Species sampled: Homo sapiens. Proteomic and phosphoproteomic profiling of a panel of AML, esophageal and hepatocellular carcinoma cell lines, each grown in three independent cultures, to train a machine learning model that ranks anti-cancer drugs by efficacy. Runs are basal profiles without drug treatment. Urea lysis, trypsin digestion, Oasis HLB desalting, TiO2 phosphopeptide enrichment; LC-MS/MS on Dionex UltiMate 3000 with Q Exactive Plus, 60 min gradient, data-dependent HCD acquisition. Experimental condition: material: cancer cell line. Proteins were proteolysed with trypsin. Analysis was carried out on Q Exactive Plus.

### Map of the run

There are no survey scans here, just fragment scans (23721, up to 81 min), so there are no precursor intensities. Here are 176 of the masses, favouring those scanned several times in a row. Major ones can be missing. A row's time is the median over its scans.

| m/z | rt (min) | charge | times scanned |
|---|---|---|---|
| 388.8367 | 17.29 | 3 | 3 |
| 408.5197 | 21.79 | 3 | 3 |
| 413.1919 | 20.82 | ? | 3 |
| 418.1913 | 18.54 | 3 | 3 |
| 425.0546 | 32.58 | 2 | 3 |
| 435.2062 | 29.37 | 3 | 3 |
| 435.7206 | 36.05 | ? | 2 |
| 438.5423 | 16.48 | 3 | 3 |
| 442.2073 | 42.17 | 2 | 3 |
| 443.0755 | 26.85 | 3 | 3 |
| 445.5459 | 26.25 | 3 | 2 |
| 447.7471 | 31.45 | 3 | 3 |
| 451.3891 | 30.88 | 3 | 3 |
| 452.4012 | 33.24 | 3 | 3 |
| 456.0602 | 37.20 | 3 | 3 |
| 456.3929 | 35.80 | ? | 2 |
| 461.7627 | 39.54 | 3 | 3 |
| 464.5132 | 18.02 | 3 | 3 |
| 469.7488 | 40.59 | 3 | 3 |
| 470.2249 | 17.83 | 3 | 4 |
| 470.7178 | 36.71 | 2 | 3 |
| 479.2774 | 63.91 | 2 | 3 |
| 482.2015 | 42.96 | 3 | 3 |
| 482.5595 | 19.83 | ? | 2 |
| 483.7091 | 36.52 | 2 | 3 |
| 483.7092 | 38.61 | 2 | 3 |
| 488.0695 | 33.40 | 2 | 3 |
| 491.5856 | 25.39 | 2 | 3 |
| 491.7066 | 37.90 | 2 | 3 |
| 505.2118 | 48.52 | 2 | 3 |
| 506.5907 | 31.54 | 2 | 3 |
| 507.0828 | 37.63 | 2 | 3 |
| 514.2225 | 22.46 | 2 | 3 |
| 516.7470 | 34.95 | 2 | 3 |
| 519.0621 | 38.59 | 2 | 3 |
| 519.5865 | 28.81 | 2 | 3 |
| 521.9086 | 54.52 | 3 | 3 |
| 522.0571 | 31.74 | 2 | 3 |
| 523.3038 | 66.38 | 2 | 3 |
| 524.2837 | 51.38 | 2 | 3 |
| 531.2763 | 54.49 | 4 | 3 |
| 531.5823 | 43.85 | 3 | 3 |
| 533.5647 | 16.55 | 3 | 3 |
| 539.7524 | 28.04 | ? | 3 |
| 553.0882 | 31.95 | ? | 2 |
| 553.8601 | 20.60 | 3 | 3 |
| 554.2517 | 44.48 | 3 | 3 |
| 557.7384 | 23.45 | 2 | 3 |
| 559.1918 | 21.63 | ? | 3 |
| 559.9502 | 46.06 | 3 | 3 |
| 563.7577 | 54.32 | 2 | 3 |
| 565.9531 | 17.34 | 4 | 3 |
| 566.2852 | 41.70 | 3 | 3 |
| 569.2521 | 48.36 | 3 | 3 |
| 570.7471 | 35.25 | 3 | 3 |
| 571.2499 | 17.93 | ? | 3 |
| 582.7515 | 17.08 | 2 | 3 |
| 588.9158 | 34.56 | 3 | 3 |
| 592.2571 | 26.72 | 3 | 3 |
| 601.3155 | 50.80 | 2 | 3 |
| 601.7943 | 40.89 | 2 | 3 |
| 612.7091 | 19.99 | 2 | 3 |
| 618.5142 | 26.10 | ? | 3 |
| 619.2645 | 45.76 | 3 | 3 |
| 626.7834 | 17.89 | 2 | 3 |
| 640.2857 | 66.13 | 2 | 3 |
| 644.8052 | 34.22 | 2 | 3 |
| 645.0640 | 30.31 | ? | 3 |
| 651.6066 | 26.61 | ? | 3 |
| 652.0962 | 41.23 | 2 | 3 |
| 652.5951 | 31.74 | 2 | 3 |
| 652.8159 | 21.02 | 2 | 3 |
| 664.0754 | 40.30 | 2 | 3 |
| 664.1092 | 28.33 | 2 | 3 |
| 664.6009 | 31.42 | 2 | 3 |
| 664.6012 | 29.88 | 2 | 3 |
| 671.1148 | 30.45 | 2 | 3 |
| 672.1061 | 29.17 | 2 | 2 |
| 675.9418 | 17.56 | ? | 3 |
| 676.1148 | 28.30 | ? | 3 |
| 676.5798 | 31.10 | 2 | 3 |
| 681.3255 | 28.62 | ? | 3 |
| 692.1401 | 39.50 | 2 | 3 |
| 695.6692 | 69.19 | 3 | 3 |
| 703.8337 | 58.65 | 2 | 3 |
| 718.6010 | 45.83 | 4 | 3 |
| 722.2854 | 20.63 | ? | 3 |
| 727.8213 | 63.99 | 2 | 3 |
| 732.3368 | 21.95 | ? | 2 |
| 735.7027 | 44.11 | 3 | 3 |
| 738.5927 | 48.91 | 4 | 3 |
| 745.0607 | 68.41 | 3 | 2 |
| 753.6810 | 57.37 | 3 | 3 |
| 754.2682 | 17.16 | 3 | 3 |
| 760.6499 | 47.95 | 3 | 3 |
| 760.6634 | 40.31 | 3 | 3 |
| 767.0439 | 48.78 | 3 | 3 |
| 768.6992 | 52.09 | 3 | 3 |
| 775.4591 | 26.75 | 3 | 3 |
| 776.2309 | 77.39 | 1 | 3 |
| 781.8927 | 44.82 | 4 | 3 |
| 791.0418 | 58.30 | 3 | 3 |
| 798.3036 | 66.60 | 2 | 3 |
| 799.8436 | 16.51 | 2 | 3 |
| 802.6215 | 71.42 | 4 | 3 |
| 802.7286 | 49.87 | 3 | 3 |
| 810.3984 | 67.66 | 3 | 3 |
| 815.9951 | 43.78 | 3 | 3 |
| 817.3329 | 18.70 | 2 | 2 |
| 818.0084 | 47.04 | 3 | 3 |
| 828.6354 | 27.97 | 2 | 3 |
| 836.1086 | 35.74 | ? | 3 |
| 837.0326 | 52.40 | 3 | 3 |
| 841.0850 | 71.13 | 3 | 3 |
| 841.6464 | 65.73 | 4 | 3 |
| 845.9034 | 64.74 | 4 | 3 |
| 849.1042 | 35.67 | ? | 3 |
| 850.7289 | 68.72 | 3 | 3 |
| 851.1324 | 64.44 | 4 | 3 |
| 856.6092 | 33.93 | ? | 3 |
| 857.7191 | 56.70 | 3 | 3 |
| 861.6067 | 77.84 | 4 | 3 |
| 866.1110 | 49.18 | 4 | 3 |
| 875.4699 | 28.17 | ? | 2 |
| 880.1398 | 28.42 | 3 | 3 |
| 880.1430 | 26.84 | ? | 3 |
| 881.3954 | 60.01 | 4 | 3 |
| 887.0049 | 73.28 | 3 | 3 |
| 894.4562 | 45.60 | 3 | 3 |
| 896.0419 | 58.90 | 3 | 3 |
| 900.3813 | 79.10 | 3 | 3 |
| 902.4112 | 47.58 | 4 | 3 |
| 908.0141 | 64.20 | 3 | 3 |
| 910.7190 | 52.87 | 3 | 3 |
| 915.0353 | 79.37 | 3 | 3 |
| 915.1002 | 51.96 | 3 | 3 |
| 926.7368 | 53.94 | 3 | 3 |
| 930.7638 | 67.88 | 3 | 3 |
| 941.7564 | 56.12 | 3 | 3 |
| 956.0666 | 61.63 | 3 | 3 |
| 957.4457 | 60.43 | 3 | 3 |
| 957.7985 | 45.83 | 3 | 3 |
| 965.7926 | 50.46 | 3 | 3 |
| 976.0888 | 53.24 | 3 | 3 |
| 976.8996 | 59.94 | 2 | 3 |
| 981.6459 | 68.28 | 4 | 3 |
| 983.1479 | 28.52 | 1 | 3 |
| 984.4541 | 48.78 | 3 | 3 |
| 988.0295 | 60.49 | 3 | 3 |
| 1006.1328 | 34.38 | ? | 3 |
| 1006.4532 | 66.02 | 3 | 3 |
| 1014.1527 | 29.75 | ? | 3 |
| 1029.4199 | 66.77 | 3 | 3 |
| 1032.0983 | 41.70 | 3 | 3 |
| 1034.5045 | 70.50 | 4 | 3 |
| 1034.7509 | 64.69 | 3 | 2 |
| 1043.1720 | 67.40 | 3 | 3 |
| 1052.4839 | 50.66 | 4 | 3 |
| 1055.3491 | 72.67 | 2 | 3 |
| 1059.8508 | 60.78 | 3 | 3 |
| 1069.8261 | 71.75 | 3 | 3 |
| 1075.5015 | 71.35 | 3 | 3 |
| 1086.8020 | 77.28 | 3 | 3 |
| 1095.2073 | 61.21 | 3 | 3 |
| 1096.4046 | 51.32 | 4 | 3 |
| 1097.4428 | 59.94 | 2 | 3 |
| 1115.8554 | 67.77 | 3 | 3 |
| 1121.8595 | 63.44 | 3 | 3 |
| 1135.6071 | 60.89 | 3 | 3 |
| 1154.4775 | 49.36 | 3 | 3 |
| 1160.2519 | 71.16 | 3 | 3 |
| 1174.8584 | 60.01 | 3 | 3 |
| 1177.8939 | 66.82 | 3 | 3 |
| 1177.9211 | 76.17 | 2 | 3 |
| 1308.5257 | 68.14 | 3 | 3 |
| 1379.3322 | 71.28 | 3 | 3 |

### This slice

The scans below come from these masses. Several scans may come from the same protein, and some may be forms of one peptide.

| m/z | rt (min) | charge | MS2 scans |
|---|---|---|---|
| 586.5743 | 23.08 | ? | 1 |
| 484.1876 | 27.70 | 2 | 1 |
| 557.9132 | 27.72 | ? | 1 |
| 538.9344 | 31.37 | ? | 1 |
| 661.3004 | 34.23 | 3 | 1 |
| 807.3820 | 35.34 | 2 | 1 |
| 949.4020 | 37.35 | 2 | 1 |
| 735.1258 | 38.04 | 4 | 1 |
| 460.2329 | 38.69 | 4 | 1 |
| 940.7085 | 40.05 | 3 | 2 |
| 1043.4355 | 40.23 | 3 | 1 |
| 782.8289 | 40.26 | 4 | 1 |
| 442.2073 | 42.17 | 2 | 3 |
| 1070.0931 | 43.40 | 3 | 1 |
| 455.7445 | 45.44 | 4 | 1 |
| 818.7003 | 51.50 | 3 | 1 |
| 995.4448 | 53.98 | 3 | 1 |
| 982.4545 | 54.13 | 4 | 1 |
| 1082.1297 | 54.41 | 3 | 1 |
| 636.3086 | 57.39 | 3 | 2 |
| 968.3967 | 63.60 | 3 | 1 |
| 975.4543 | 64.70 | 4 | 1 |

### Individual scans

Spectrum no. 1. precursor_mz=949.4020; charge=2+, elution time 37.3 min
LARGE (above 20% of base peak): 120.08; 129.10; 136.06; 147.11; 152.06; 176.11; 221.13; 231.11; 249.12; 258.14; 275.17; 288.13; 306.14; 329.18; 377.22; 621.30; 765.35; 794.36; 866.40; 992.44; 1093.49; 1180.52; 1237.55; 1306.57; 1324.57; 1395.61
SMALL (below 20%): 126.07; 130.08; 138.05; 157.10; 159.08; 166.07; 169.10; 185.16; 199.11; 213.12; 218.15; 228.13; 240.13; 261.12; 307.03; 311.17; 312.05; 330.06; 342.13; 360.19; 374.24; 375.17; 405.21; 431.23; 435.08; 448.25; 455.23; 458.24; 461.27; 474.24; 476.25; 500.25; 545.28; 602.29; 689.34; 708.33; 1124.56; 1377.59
ID: FTGVASGSTGS(ph)TGSC(cam)SVGAK, probability 95%
Protein: Serine/threonine-protein kinase tousled-like 1 (TLK1, Q9UKI8)
Peak labels:
1324.57	y15-H3PO4
1395.61	y16-H3PO4
288.13	b3-H2O
1237.55	y14-H3PO4
377.22	a4
992.44	y11-H3PO4
275.17	y3
129.10	y1-H2O
765.35	y8
249.12	b2
306.14	b3
1093.49	y12-H3PO4
1180.52	y13-H3PO4
120.08	imm F
258.14	y3-NH3
221.13	a2
866.40	y9
621.30	y6
231.11	b2-H2O
329.18	TGVA internal
147.11	y1
461.27	y5
405.21	b4
708.33	y7
448.25	a5
374.24	y4
159.08	TG internal
228.13	GVA internal
458.24	b5-H2O
602.29	b7-H2O
157.10	GV internal
218.15	y2
476.25	b5

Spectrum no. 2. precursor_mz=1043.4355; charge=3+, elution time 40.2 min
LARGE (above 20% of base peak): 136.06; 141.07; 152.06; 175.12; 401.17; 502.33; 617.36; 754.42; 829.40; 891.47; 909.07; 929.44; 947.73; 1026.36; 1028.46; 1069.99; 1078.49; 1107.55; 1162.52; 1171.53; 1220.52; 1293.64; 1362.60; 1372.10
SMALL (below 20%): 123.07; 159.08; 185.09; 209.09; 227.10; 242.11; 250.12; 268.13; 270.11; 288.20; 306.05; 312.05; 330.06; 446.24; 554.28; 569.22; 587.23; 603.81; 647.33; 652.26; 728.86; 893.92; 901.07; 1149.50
ID: GTEPSTDGETS(ph)EAESNYSVSEHHDTILR, probability 75% / GTEPS(ph)TDGETSEAESNYSVSEHHDTILR, probability 10% / GTEPST(ph)DGETSEAESNYSVSEHHDTILR, probability 5% / GTEPSTDGET(ph)SEAESNYSVSEHHDTILR, probability 5%
Protein: Deoxynucleotidyltransferase terminal-interacting protein 2 (DNTTIP2, Q5QJE6)
Peak labels for the leading candidate:
1107.55	y9
754.42	y6
929.44	y16^2+
1028.46	y18-H3PO4^2+
829.40	y14^2+
502.33	y4
891.47	y7
401.17	PSTD internal
141.07	b2-H2O
1293.64	y11
617.36	y5
947.73	y25^3+
1372.10	y25-H3PO4^2+
175.12	y1
587.23	PSTDGE internal
647.33	y11^2+
893.92	y15^2+
185.09	PS internal
446.24	y7^2+
728.86	y12^2+
270.11	b3-H2O
227.10	EP internal
159.08	b2
603.81	y10^2+
554.28	y9^2+
288.20	y2

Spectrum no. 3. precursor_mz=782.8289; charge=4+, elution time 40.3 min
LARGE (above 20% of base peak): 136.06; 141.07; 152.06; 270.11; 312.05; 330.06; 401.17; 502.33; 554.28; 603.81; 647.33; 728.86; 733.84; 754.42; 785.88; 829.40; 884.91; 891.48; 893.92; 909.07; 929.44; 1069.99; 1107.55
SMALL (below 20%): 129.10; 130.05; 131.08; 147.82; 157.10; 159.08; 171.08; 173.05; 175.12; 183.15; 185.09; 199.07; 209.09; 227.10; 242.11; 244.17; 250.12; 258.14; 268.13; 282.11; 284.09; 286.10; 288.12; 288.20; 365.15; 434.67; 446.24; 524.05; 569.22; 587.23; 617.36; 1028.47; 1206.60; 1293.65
ID: GTEPSTDGETS(ph)EAESNYSVSEHHDTILR, probability 65% / GTEPS(ph)TDGETSEAESNYSVSEHHDTILR, probability 15% / GTEPST(ph)DGETSEAESNYSVSEHHDTILR, probability 10% / GTEPSTDGET(ph)SEAESNYSVSEHHDTILR, probability 10%
Protein: Deoxynucleotidyltransferase terminal-interacting protein 2 (DNTTIP2, Q5QJE6)
Peak labels for the leading candidate:
829.40	y14^2+
647.33	y11^2+
728.86	y12^2+
141.07	b2-H2O
893.92	y15^2+
1107.55	y9
754.42	y6
270.11	b3-H2O
929.44	y16^2+
554.28	y9^2+
891.48	y7
785.88	y13^2+
502.33	y4
884.91	y15-H2O^2+
401.17	PSTD internal
603.81	y10^2+
1293.65	y11
175.12	y1
617.36	y5
159.08	b2
587.23	PSTDGE internal
1028.47	y18-H3PO4^2+
288.20	y2
446.24	y7^2+
185.09	PS internal
131.08	a2
288.12	b3
227.10	EP internal
365.15	SNY internal
209.09	EP-H2O internal
173.05	DG internal
157.10	PS-CO internal

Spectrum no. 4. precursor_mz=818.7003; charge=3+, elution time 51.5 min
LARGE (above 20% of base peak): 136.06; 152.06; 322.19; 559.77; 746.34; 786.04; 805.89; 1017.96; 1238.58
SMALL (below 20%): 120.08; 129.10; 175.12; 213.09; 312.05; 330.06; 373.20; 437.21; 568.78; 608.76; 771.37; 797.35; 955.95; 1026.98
ID: LPDNFRPPGEDFRS(ph)PPDDFR, probability 90%
Protein: RNA-binding protein 12B (RBM12B, Q8IXT5)
Peak labels:
322.19	y2
805.89	b14-H3PO4^2+
1017.96	b18-H3PO4^2+
746.34	y6
1238.58	b11
786.04	p-H3PO4^3+
559.77	y9-H3PO4^2+
608.76	y9^2+
175.12	y1
120.08	imm F
437.21	y3
771.37	b13^2+
213.09	PD internal

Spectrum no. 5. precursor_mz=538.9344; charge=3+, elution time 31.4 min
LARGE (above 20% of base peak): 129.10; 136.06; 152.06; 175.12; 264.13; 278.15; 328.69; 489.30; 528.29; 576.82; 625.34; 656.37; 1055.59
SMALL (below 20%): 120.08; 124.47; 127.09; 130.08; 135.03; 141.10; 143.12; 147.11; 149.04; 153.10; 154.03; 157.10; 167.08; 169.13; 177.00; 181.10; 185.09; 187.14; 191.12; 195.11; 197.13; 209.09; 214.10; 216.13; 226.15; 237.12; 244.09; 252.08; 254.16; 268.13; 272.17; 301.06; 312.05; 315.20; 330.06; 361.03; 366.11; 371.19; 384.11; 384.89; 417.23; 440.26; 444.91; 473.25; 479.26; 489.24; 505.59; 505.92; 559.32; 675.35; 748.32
ID: SPT(ph)PPPSSKPSSIPR, probability 55% / S(ph)PTPPPSSKPSSIPR, probability 40%
Protein: Transcription factor SPT20 homolog (SUPT20H, Q8NEM7)
Peak labels for the leading candidate:
576.82	y11^2+
656.37	y6
625.34	y12^2+
528.29	y10^2+
1055.59	y10
328.69	y6^2+
175.12	y1
157.10	a2
559.32	y5
185.09	b2
417.23	y12^3+
272.17	y2
268.13	b3-H3PO4
366.11	b3
254.16	y2-H2O

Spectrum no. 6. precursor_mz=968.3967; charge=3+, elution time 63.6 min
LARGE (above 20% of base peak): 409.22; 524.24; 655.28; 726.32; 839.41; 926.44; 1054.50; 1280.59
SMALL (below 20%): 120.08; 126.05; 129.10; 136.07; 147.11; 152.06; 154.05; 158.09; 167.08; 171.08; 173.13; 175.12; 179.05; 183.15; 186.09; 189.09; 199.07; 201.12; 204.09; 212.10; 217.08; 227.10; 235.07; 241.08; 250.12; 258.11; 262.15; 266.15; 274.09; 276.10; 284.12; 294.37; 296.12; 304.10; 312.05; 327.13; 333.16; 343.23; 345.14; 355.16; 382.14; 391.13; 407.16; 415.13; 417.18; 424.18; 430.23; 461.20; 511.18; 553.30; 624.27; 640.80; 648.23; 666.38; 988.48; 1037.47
ID: SEQSSM(ox)SIEFGQES(ph)PEQSLAMDFSR, probability 70% / SEQSS(ph)M(ox)SIEFGQESPEQSLAMDFSR, probability 10% / SEQS(ph)SM(ox)SIEFGQESPEQSLAMDFSR, probability 10% / SEQSSM(ox)S(ph)IEFGQESPEQSLAMDFSR, probability 10%
Protein: Microtubule-associated protein 1B (MAP1B, P46821)
Peak labels for the leading candidate:
726.32	y6
926.44	y8
655.28	y5
524.24	y4
839.41	y7
1054.50	y9
409.22	y3
1280.59	y11
262.15	y2
175.12	y1
1037.47	y9-NH3
120.08	imm F
217.08	b2
327.13	b3-H2O
227.10	PE internal
189.09	a2
640.80	y11^2+
648.23	b6-H2O
345.14	b3
201.12	SI internal
186.09	GQ internal
199.07	b2-H2O
258.11	EQ internal
333.16	FGQ internal
235.07	SM(ox) internal
355.16	PEQ internal
173.13	SI-CO internal
158.09	y1-NH3

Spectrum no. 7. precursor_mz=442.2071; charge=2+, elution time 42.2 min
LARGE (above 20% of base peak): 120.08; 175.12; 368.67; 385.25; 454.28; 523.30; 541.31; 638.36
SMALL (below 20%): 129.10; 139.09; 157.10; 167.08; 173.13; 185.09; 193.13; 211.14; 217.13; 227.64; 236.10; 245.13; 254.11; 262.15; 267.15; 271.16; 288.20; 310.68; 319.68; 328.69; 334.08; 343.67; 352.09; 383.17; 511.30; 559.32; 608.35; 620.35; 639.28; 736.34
ID: FPSS(ph)PLR, probability 99%
Protein: Retinoblastoma-associated protein (RB1, P06400)
Peak labels:
368.67	y6^2+
120.08	imm F
541.31	y5-H3PO4
385.25	y3
638.36	y6-H3PO4
454.28	y4-H3PO4
175.12	y1
639.28	y5
227.64	y4-H3PO4^2+
217.13	a2
319.68	y6-H3PO4^2+
352.09	PSS(ph) internal
736.34	y6
245.13	b2
185.09	PS internal
167.08	PS-H2O internal
157.10	PS-CO internal
288.20	y2
334.08	PSS(ph)-H2O internal
271.16	y5-H3PO4^2+
211.14	PL internal

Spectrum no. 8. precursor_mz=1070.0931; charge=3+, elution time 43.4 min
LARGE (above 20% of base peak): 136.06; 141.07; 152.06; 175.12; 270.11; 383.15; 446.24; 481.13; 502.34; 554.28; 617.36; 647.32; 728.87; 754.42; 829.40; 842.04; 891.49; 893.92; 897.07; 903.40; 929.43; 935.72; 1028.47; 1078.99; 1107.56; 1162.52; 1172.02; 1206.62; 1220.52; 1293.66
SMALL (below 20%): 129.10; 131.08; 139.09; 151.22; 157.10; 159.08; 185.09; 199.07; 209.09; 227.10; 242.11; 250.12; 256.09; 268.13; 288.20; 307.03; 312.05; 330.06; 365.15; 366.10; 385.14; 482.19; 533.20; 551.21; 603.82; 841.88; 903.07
ID: GTEPS(ph)TDGETS(ph)EAESNYSVSEHHDTILR, probability 45% / GT(ph)EPSTDGETS(ph)EAESNYSVSEHHDTILR, probability 35% / GTEPST(ph)DGETS(ph)EAESNYSVSEHHDTILR, probability 15%
Protein: Deoxynucleotidyltransferase terminal-interacting protein 2 (DNTTIP2, Q5QJE6)
Peak labels for the leading candidate:
829.40	y14^2+
1107.56	y9
754.42	y6
929.43	y16^2+
1078.99	y19-H3PO4^2+
891.49	y7
1028.47	y18-H3PO4^2+
502.34	y4
141.07	b2-H2O
1293.66	y11
893.92	y15^2+
617.36	y5
175.12	y1
446.24	y7^2+
1172.02	y21-H3PO4^2+
554.28	y9^2+
647.32	y11^2+
1206.62	y10
481.13	PS(ph)TD internal
270.11	b3-H2O
728.87	y12^2+
603.82	y10^2+
365.15	SNY internal
288.20	y2
227.10	EP internal
159.08	b2
131.08	a2
366.10	PS(ph)T internal
209.09	EP-H2O internal

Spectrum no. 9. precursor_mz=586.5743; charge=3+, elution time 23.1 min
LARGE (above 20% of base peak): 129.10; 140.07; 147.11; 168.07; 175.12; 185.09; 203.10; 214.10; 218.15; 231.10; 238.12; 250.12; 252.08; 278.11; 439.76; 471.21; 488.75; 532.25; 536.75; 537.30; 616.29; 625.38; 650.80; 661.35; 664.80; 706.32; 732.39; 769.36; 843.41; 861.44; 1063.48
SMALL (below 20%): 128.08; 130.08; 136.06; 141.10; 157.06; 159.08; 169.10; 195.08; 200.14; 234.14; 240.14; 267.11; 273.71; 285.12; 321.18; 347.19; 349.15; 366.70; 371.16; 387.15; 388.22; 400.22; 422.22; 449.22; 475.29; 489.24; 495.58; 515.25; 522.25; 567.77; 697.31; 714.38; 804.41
ID: TEES(ph)PASDEAGEKEAK, probability 99%
Protein: Non-histone chromosomal protein HMG-14 (HMGN1, P05114)
Peak labels:
203.10	a2
129.10	y1-H2O
231.10	b2
1063.48	y10
661.35	y6
616.29	y12^2+
147.11	y1
218.15	y2
732.39	y7
532.25	y10^2+
861.44	y8
843.41	y8-H2O
650.80	y13-H3PO4^2+
130.08	y1-NH3
567.77	y11^2+
714.38	y7-H2O
347.19	y3
371.16	PASD internal
159.08	AS internal
422.22	y8-H2O^2+
475.29	y4
387.15	EAGE internal
200.14	y2-H2O
366.70	y7^2+

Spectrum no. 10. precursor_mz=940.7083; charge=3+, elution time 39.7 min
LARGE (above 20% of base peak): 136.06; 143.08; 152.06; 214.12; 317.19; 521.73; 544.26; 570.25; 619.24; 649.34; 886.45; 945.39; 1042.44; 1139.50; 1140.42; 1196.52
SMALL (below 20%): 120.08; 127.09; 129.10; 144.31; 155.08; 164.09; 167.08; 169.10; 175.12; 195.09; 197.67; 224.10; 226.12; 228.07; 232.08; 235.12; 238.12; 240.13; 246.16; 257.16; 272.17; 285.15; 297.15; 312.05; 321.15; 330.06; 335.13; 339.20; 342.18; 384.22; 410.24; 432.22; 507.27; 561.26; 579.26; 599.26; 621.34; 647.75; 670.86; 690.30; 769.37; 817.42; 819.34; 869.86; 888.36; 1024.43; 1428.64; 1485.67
ID: AAAAGLGHPAS(ph)PGGSEDGPPGS(ph)EEEDAAR, probability 98%
Protein: AT-rich interactive domain-containing protein 3A (ARID3A, Q99856)
Peak labels:
1042.44	y10-H3PO4
570.25	y11-H3PO4^2+
619.24	y11^2+
945.39	y9-H3PO4
1196.52	y12-H3PO4
317.19	y3
649.34	b8
214.12	b3
886.45	b11-H3PO4
1140.42	y10
143.08	b2
521.73	y10-H3PO4^2+
1139.50	y11-H3PO4
1485.67	b18-H3PO4
561.26	y5
819.34	y7
175.12	y1
169.10	PA internal
621.34	a8
888.36	y8-H3PO4
127.09	PG-CO internal
432.22	y4
690.30	y6
647.75	y12^2+
817.42	b10
155.08	PG internal
869.86	y18-H3PO4^2+
246.16	y2
1428.64	b17-H3PO4
285.15	b4
342.18	b5
257.16	a4
195.09	GH internal
235.12	HP internal

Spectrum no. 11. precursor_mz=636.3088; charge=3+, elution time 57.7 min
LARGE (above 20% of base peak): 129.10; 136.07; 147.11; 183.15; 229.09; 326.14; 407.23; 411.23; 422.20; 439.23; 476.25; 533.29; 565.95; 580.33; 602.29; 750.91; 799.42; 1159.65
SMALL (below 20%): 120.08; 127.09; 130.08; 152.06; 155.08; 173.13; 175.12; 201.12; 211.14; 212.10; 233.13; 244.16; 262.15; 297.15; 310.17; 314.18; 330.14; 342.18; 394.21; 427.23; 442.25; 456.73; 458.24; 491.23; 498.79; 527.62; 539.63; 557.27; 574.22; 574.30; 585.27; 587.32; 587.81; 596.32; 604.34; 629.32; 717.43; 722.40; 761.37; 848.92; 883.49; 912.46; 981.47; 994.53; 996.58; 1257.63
ID: IPGGNIYIS(ph)PLKS(ph)PYK, probability 95%
Protein: Retinoblastoma-associated protein (RB1, P06400)
Peak labels:
407.23	y3
136.07	imm Y
129.10	y1-H2O
476.25	y4-H3PO4
439.23	b5
422.20	b5-NH3
147.11	y1
326.14	PGGN internal
183.15	a2
411.23	a5
602.29	PGGNIY internal
229.09	GGN internal
981.47	y8-H3PO4
629.32	y10-H3PO4^2+
994.53	b10-H3PO4
130.08	y1-NH3
604.34	y5-H3PO4
912.46	y7
211.14	b2
574.22	y4
342.18	GGNI internal
212.10	PGG internal
717.43	y6-H3PO4
1257.63	y10-H3PO4
310.17	y2
456.73	y7^2+

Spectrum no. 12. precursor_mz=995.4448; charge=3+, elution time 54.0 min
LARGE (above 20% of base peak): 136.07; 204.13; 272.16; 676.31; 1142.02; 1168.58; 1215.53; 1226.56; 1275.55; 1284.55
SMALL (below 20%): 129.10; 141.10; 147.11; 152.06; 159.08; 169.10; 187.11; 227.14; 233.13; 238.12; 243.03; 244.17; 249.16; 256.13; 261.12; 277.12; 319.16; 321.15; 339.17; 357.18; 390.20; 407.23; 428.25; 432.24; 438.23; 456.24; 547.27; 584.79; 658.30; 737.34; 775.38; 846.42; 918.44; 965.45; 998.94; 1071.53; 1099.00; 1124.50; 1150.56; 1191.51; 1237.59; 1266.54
ID: no confident match

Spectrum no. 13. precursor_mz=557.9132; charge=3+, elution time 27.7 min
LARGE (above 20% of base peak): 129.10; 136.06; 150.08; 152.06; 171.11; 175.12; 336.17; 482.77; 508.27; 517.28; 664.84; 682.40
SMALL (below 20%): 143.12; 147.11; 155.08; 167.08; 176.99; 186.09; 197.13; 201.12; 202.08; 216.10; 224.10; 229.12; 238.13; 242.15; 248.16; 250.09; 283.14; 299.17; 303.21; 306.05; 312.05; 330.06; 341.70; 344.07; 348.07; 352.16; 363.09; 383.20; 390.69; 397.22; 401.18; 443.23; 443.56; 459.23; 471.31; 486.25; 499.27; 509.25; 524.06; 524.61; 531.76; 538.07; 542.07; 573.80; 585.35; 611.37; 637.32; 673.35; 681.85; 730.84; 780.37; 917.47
ID: LGASNS(ph)PGQPNS(ph)VKR, probability 85% / LGAS(ph)NSPGQPNS(ph)VKR, probability 15%
Protein: RNA-binding protein 25 (RBM25, P49756)
Peak labels for the leading candidate:
682.40	y6-H3PO4
482.77	y9-H3PO4^2+
171.11	b2
175.12	y1
341.70	y6-H3PO4^2+
780.37	y6
283.14	PGQ internal
531.76	y9^2+
730.84	y14-H3PO4^2+
390.69	y6^2+
585.35	y5-H3PO4
443.23	b5
471.31	y4-H3PO4
143.12	a2
303.21	y2
242.15	b3
216.10	GAS internal

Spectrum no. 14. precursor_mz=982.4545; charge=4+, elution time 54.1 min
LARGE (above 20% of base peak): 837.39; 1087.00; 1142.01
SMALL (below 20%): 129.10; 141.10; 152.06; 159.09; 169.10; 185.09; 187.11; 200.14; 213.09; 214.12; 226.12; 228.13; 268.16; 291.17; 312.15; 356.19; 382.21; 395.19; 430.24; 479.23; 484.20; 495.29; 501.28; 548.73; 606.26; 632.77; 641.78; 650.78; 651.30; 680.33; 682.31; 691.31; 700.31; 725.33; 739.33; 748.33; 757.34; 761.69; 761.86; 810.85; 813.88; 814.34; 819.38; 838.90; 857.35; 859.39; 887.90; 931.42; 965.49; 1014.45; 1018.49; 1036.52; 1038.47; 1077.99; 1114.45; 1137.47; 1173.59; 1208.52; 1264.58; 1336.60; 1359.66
ID: SPS(ph)PTVHASSTPAVNIQPDVSGGWDWHAKPGGFGMGSK, probability 60% / SPSPT(ph)VHASSTPAVNIQPDVSGGWDWHAKPGGFGMGSK, probability 10% / SPSPTVHASST(ph)PAVNIQPDVSGGWDWHAKPGGFGMGSK, probability 5% / SPSPTVHAS(ph)STPAVNIQPDVSGGWDWHAKPGGFGMGSK, probability 5%
Protein: Auxilin (DNAJC6, O75061)
Peak labels for the leading candidate:
1087.00	y21^2+
837.39	y9
1142.01	y22-H2O^2+
931.42	y18^2+
757.34	b15^2+
1077.99	y21-H2O^2+
1359.66	y13
1036.52	y11
965.49	y10
382.21	PAVN internal
650.78	b13^2+
1038.47	y20^2+
169.10	PA internal
200.14	AK internal
1173.59	y12
213.09	PD internal
1114.45	b11-H2O
641.78	b13-H2O^2+
859.39	y16^2+
700.31	b14^2+
228.13	NI internal
748.33	b15-H2O^2+
680.33	y13^2+
819.38	y9-H2O
691.31	b14-H2O^2+
1264.58	y24^2+
185.09	b2
813.88	b16^2+
268.16	PAV internal
479.23	y5
495.29	PAVNI internal
606.26	b12-H2O^2+
214.12	VN internal
356.19	NIQ internal
312.15	PDV internal
129.10	y1-H2O
226.12	QP internal
857.35	b8
291.17	y3
187.11	VS internal
141.10	PA-CO internal
159.09	imm W

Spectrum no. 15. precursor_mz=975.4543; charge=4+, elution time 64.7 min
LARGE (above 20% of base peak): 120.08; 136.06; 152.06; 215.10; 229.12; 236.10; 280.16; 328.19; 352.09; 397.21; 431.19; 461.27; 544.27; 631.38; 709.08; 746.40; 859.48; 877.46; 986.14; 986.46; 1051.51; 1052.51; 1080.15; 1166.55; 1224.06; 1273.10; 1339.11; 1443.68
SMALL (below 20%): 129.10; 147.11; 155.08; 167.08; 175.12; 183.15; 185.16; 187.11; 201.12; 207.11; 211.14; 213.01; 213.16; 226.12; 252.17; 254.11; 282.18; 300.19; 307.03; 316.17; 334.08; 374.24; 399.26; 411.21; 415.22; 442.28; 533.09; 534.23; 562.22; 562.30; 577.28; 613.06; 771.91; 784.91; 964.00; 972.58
ID: VDLVSFPSS(ph)PIMVDNDSSGTSDKDHSEILDGISNIK, probability 55% / VDLVSFPS(ph)SPIMVDNDSSGTSDKDHSEILDGISNIK, probability 20% / VDLVS(ph)FPSSPIMVDNDSSGTSDKDHSEILDGISNIK, probability 15%
Protein: Trimethylguanosine synthase (TGS1, Q96RS0)
Peak labels for the leading candidate:
328.19	b3
1224.06	y23^2+
1339.11	y25^2+
631.38	y6
1166.55	y22^2+
215.10	b2
1080.15	y30^3+
859.48	y8
120.08	imm F
746.40	y7
461.27	y4
352.09	PSS(ph) internal
229.12	DL internal
300.19	a3
784.91	y14^2+
972.58	y9
185.16	LV-CO internal
415.22	DLVS internal
201.12	IS internal
129.10	y1-H2O
213.16	LV internal
147.11	y1
183.15	PI-CO internal
211.14	PI internal
374.24	y3
334.08	PSS(ph)-H2O internal
187.11	a2

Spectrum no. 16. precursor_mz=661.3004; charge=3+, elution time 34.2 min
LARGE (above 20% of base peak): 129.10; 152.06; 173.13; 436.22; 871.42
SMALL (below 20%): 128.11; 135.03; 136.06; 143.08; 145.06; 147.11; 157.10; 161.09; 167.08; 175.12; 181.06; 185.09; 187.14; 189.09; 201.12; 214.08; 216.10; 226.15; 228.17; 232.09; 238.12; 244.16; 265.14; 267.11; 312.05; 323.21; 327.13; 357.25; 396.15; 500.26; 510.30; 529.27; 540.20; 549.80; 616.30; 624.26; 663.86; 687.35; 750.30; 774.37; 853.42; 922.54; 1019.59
ID: SGSS(ph)QELDVKPSASPQER, probability 75% / SGS(ph)SQELDVKPSASPQER, probability 20%
Protein: Serine/arginine repetitive matrix protein 2 (SRRM2, Q9UQ35)
Peak labels for the leading candidate:
871.42	y8
436.22	y8^2+
774.37	y7
500.26	y9^2+
529.27	y4
616.30	y5
663.86	y12^2+
687.35	y6
145.06	b2
226.15	KP internal
549.80	y10^2+
853.42	y8-H2O
228.17	VK internal
185.09	PS internal
175.12	y1
214.08	b3-H2O
232.09	b3
167.08	PS-H2O internal
265.14	y4^2+
157.10	PS-CO internal

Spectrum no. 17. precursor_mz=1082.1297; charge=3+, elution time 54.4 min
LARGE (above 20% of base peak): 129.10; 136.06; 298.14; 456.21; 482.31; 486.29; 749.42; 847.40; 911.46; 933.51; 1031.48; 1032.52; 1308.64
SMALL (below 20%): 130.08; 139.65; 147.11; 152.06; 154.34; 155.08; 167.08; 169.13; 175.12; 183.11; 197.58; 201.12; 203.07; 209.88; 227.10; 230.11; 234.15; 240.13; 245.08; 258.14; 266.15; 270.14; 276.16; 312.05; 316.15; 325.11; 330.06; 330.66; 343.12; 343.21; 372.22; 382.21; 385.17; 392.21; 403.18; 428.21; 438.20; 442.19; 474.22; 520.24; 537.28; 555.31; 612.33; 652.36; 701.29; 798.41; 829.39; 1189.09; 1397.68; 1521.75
ID: DSISAVSS(ph)EKVS(ph)PSKSPSLS(ph)PSPPS(ph)PLEK, probability 30% / DSISAVSSEKVS(ph)PS(ph)KSPSLS(ph)PSPPS(ph)PLEK, probability 25% / DSISAVSS(ph)EKVSPS(ph)KSPSLS(ph)PSPPS(ph)PLEK, probability 5% / DSISAVSS(ph)EKVS(ph)PSKSPS(ph)LSPSPPS(ph)PLEK, probability 5%
Protein: Microtubule-associated protein 1B (MAP1B, P46821), if the peptide is right
Peak labels for the leading candidate:
847.40	y7
749.42	y7-H3PO4
486.29	y4
1031.48	y9
933.51	y9-H3PO4
298.14	b3-H2O
456.21	b5-H2O
129.10	y1-H2O
1397.68	y13-H3PO4
829.39	y7-H2O
555.31	y5-H3PO4
258.14	y2-H2O
652.36	y6-H3PO4
385.17	b4-H2O
147.11	y1
701.29	PPS(ph)PLE internal
403.18	b4
203.07	b2
276.16	y2
130.08	y1-NH3
316.15	b3
183.11	SI-H2O internal
201.12	SI internal
474.22	b5

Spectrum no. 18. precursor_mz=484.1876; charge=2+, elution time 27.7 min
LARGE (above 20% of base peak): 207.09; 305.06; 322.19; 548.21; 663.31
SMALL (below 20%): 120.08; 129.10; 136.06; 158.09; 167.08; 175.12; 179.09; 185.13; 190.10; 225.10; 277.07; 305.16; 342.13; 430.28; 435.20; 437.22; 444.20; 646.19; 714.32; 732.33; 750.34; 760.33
ID: HS(ph)PEDFR, probability 99%
Protein: RNA-binding protein 12B (RBM12B, Q8IXT5)
Peak labels:
322.19	y2
663.31	y5
548.21	b5-H3PO4
207.09	b2-H3PO4
305.06	b2
732.33	y6-H3PO4
435.20	p-H3PO4^2+
175.12	y1
646.19	b5
305.16	y2-NH3
158.09	y1-NH3
342.13	PED internal
120.08	imm F
437.22	y3
277.07	a2

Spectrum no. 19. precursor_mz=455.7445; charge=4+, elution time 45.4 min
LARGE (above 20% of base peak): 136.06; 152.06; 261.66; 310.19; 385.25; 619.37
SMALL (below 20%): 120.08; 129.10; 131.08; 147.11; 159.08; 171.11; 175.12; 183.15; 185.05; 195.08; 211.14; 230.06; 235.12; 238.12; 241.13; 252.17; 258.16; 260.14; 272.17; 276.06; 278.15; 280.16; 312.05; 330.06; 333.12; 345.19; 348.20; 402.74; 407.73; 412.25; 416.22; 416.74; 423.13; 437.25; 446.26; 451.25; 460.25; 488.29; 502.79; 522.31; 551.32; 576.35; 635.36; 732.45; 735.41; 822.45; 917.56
ID: ASTRPPTLS(ph)PIPHIPR, probability 90% / ASTRPPT(ph)LSPIPHIPR, probability 10%
Protein: Retinoblastoma-associated protein (RB1, P06400)
Peak labels for the leading candidate:
619.37	y5
310.19	y5^2+
261.66	y4^2+
385.25	y3
235.12	PH internal
522.31	y4
272.17	y2
183.15	PI-CO internal
822.45	y14-H2O^2+
131.08	a2
211.14	PI internal
175.12	y1
258.16	TR internal
159.08	b2
732.45	y6
348.20	IPH internal
345.19	STR internal
416.22	b4

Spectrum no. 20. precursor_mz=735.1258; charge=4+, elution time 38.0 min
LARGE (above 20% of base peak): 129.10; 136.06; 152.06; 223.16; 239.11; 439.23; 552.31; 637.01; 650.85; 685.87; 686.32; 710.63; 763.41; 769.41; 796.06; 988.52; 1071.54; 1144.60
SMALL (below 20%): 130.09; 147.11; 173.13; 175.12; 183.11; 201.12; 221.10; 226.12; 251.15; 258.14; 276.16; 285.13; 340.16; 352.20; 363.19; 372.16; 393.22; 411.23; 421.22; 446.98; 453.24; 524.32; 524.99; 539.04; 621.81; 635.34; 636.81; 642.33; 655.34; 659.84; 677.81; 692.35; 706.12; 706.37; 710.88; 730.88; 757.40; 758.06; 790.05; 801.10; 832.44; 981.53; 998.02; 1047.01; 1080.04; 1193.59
ID: VTTHIPQTPVRPET(ph)PNRTPSATLSEK, probability 75% / VTTHIPQT(ph)PVRPETPNRTPSATLSEK, probability 15%
Protein: Transcription initiation factor TFIID subunit 3 (TAF3, Q5VWG9)
Peak labels for the leading candidate:
650.85	y12^2+
796.06	y21^3+
1144.60	y21-H3PO4^2+
439.23	b4
552.31	b5
710.63	p-H3PO4^4+
129.10	y1-H2O
710.88	p-H3PO4^4+ iso1
524.32	a5
352.20	THI internal
147.11	y1
411.23	a4
1193.59	y21^2+
340.16	TTH internal
130.09	y1-NH3
421.22	b4-H2O
659.84	y23^4+
173.13	a2
453.24	TTHI internal
363.19	y3
183.11	b2-H2O
730.88	p-NH3^4+
258.14	y2-H2O
981.53	y18-H3PO4^2+
642.33	y12-NH3^2+
201.12	b2
832.44	y8
276.16	y2

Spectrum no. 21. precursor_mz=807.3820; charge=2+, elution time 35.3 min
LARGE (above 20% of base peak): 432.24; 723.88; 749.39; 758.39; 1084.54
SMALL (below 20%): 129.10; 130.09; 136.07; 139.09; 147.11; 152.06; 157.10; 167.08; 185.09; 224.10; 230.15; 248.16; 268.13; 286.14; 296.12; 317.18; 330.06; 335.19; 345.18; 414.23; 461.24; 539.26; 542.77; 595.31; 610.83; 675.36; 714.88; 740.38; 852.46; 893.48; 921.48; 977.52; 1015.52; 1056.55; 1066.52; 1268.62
ID: S(ph)PESRPSVVYPSTK, probability 99%
Protein: Probable helicase with zinc finger domain (HELZ, P42694)
Peak labels:
758.39	p-H3PO4^2+
432.24	y4
723.88	y13^2+
1084.54	b10-H3PO4
610.83	y11^2+
921.48	b9-H3PO4
248.16	y2
595.31	y5
129.10	y1-H2O
414.23	y4-H2O
147.11	y1
675.36	y12^2+
268.13	PST-H2O internal
1268.62	b12-H3PO4
230.15	y2-H2O
461.24	b9-H3PO4^2+
977.52	y9
335.19	y3
542.77	b10-H3PO4^2+
296.12	b3-H3PO4
714.88	y13-H2O^2+
539.26	b5-H3PO4
130.09	y1-NH3
167.08	b2-H3PO4
185.09	PS internal
286.14	PST internal
317.18	y3-H2O
157.10	PS-CO internal

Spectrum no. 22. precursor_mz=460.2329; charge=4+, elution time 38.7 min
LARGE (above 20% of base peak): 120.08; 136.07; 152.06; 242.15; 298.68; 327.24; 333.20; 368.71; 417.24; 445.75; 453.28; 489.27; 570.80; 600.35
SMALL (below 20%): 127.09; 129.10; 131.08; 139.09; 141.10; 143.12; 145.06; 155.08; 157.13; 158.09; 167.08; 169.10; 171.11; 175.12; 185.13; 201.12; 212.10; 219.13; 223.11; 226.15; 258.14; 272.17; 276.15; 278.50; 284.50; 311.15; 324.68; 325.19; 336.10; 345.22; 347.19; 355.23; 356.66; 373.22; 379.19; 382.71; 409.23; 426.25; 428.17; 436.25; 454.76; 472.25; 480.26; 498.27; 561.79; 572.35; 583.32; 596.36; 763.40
ID: KPNIFYSGPAS(ph)PARPR, probability 99%
Protein: ATPase family AAA domain-containing protein 2 (ATAD2, Q6PL18)
Peak labels:
489.27	y10-H3PO4^2+
136.07	imm Y
445.75	y9-H3PO4^2+
120.08	imm F
417.24	y8-H3PO4^2+
368.71	y7-H3PO4^2+
600.35	b5
333.20	y6-H3PO4^2+
453.28	b4
298.68	y5^2+
570.80	y11-H3PO4^2+
311.15	y8^3+
175.12	y1
272.17	y2
325.19	PNI internal
212.10	PN internal
596.36	y5
763.40	b6
572.35	a5
226.15	b2
583.32	b5-NH3
436.25	b4-NH3
472.25	PNIF internal
155.08	GP internal
169.10	PA internal
141.10	PA-CO internal
158.09	y1-NH3
127.09	GP-CO internal
145.06	SG internal
336.10	PAS(ph) internal

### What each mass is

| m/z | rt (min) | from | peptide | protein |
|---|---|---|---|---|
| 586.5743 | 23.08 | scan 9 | TEES(ph)PASDEAGEKEAK | HMGN1 |
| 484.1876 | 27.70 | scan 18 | HS(ph)PEDFR | RBM12B |
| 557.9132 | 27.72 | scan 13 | LGASNS(ph)PGQPNS(ph)VKR (site uncertain) | RBM25 |
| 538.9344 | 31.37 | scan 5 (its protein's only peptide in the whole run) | SPT(ph)PPPSSKPSSIPR (site uncertain) | SUPT20H (rests on one peptide) |
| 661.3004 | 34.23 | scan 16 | SGSS(ph)QELDVKPSASPQER (site uncertain) | SRRM2 |
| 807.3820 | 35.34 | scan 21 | S(ph)PESRPSVVYPSTK | HELZ |
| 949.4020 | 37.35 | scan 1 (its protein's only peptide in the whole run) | FTGVASGSTGS(ph)TGSC(cam)SVGAK | TLK1 (rests on one peptide) |
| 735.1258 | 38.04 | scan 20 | VTTHIPQTPVRPET(ph)PNRTPSATLSEK (site uncertain) | TAF3 |
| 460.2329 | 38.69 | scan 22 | KPNIFYSGPAS(ph)PARPR | ATAD2 |
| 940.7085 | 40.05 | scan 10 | AAAAGLGHPAS(ph)PGGSEDGPPGS(ph)EEEDAAR | ARID3A |
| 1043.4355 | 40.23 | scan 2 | GTEPSTDGETS(ph)EAESNYSVSEHHDTILR (site uncertain) | DNTTIP2 |
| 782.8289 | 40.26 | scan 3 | GTEPSTDGETS(ph)EAESNYSVSEHHDTILR (site uncertain) | DNTTIP2 |
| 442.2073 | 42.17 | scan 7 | FPSS(ph)PLR | RB1 |
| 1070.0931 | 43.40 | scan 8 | GTEPS(ph)TDGETS(ph)EAESNYSVSEHHDTILR (site uncertain) | DNTTIP2 |
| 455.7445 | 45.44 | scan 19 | ASTRPPTLS(ph)PIPHIPR (site uncertain) | RB1 |
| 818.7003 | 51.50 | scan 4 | LPDNFRPPGEDFRS(ph)PPDDFR | RBM12B |
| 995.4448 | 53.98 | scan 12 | not assigned | - |
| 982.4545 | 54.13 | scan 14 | SPS(ph)PTVHASSTPAVNIQPDVSGGWDWHAKPGGFGMGSK (site uncertain) | DNAJC6 |
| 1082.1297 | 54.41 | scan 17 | DSISAVSS(ph)EKVS(ph)PSKSPSLS(ph)PSPPS(ph)PLEK (only a guess) | MAP1B, if the peptide is right |
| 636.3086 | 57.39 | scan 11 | IPGGNIYIS(ph)PLKS(ph)PYK | RB1 |
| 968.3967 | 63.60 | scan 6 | SEQSSM(ox)SIEFGQES(ph)PEQSLAMDFSR (site uncertain) | MAP1B |
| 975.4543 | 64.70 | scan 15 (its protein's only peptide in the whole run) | VDLVSFPSS(ph)PIMVDNDSSGTSDKDHSEILDGISNIK (site uncertain) | TGS1 (rests on one peptide) |

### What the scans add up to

- Scans 4 and 18: 2 peptides of RNA-binding protein 12B (RBM12B, Q8IXT5). These scans cover residues 574-580 and 861-880 of its 1001 residues.
- Scans 7, 11 and 19: 3 peptides of Retinoblastoma-associated protein (RB1, P06400). These scans cover residues 772-787 and 792-814 of its 928 residues.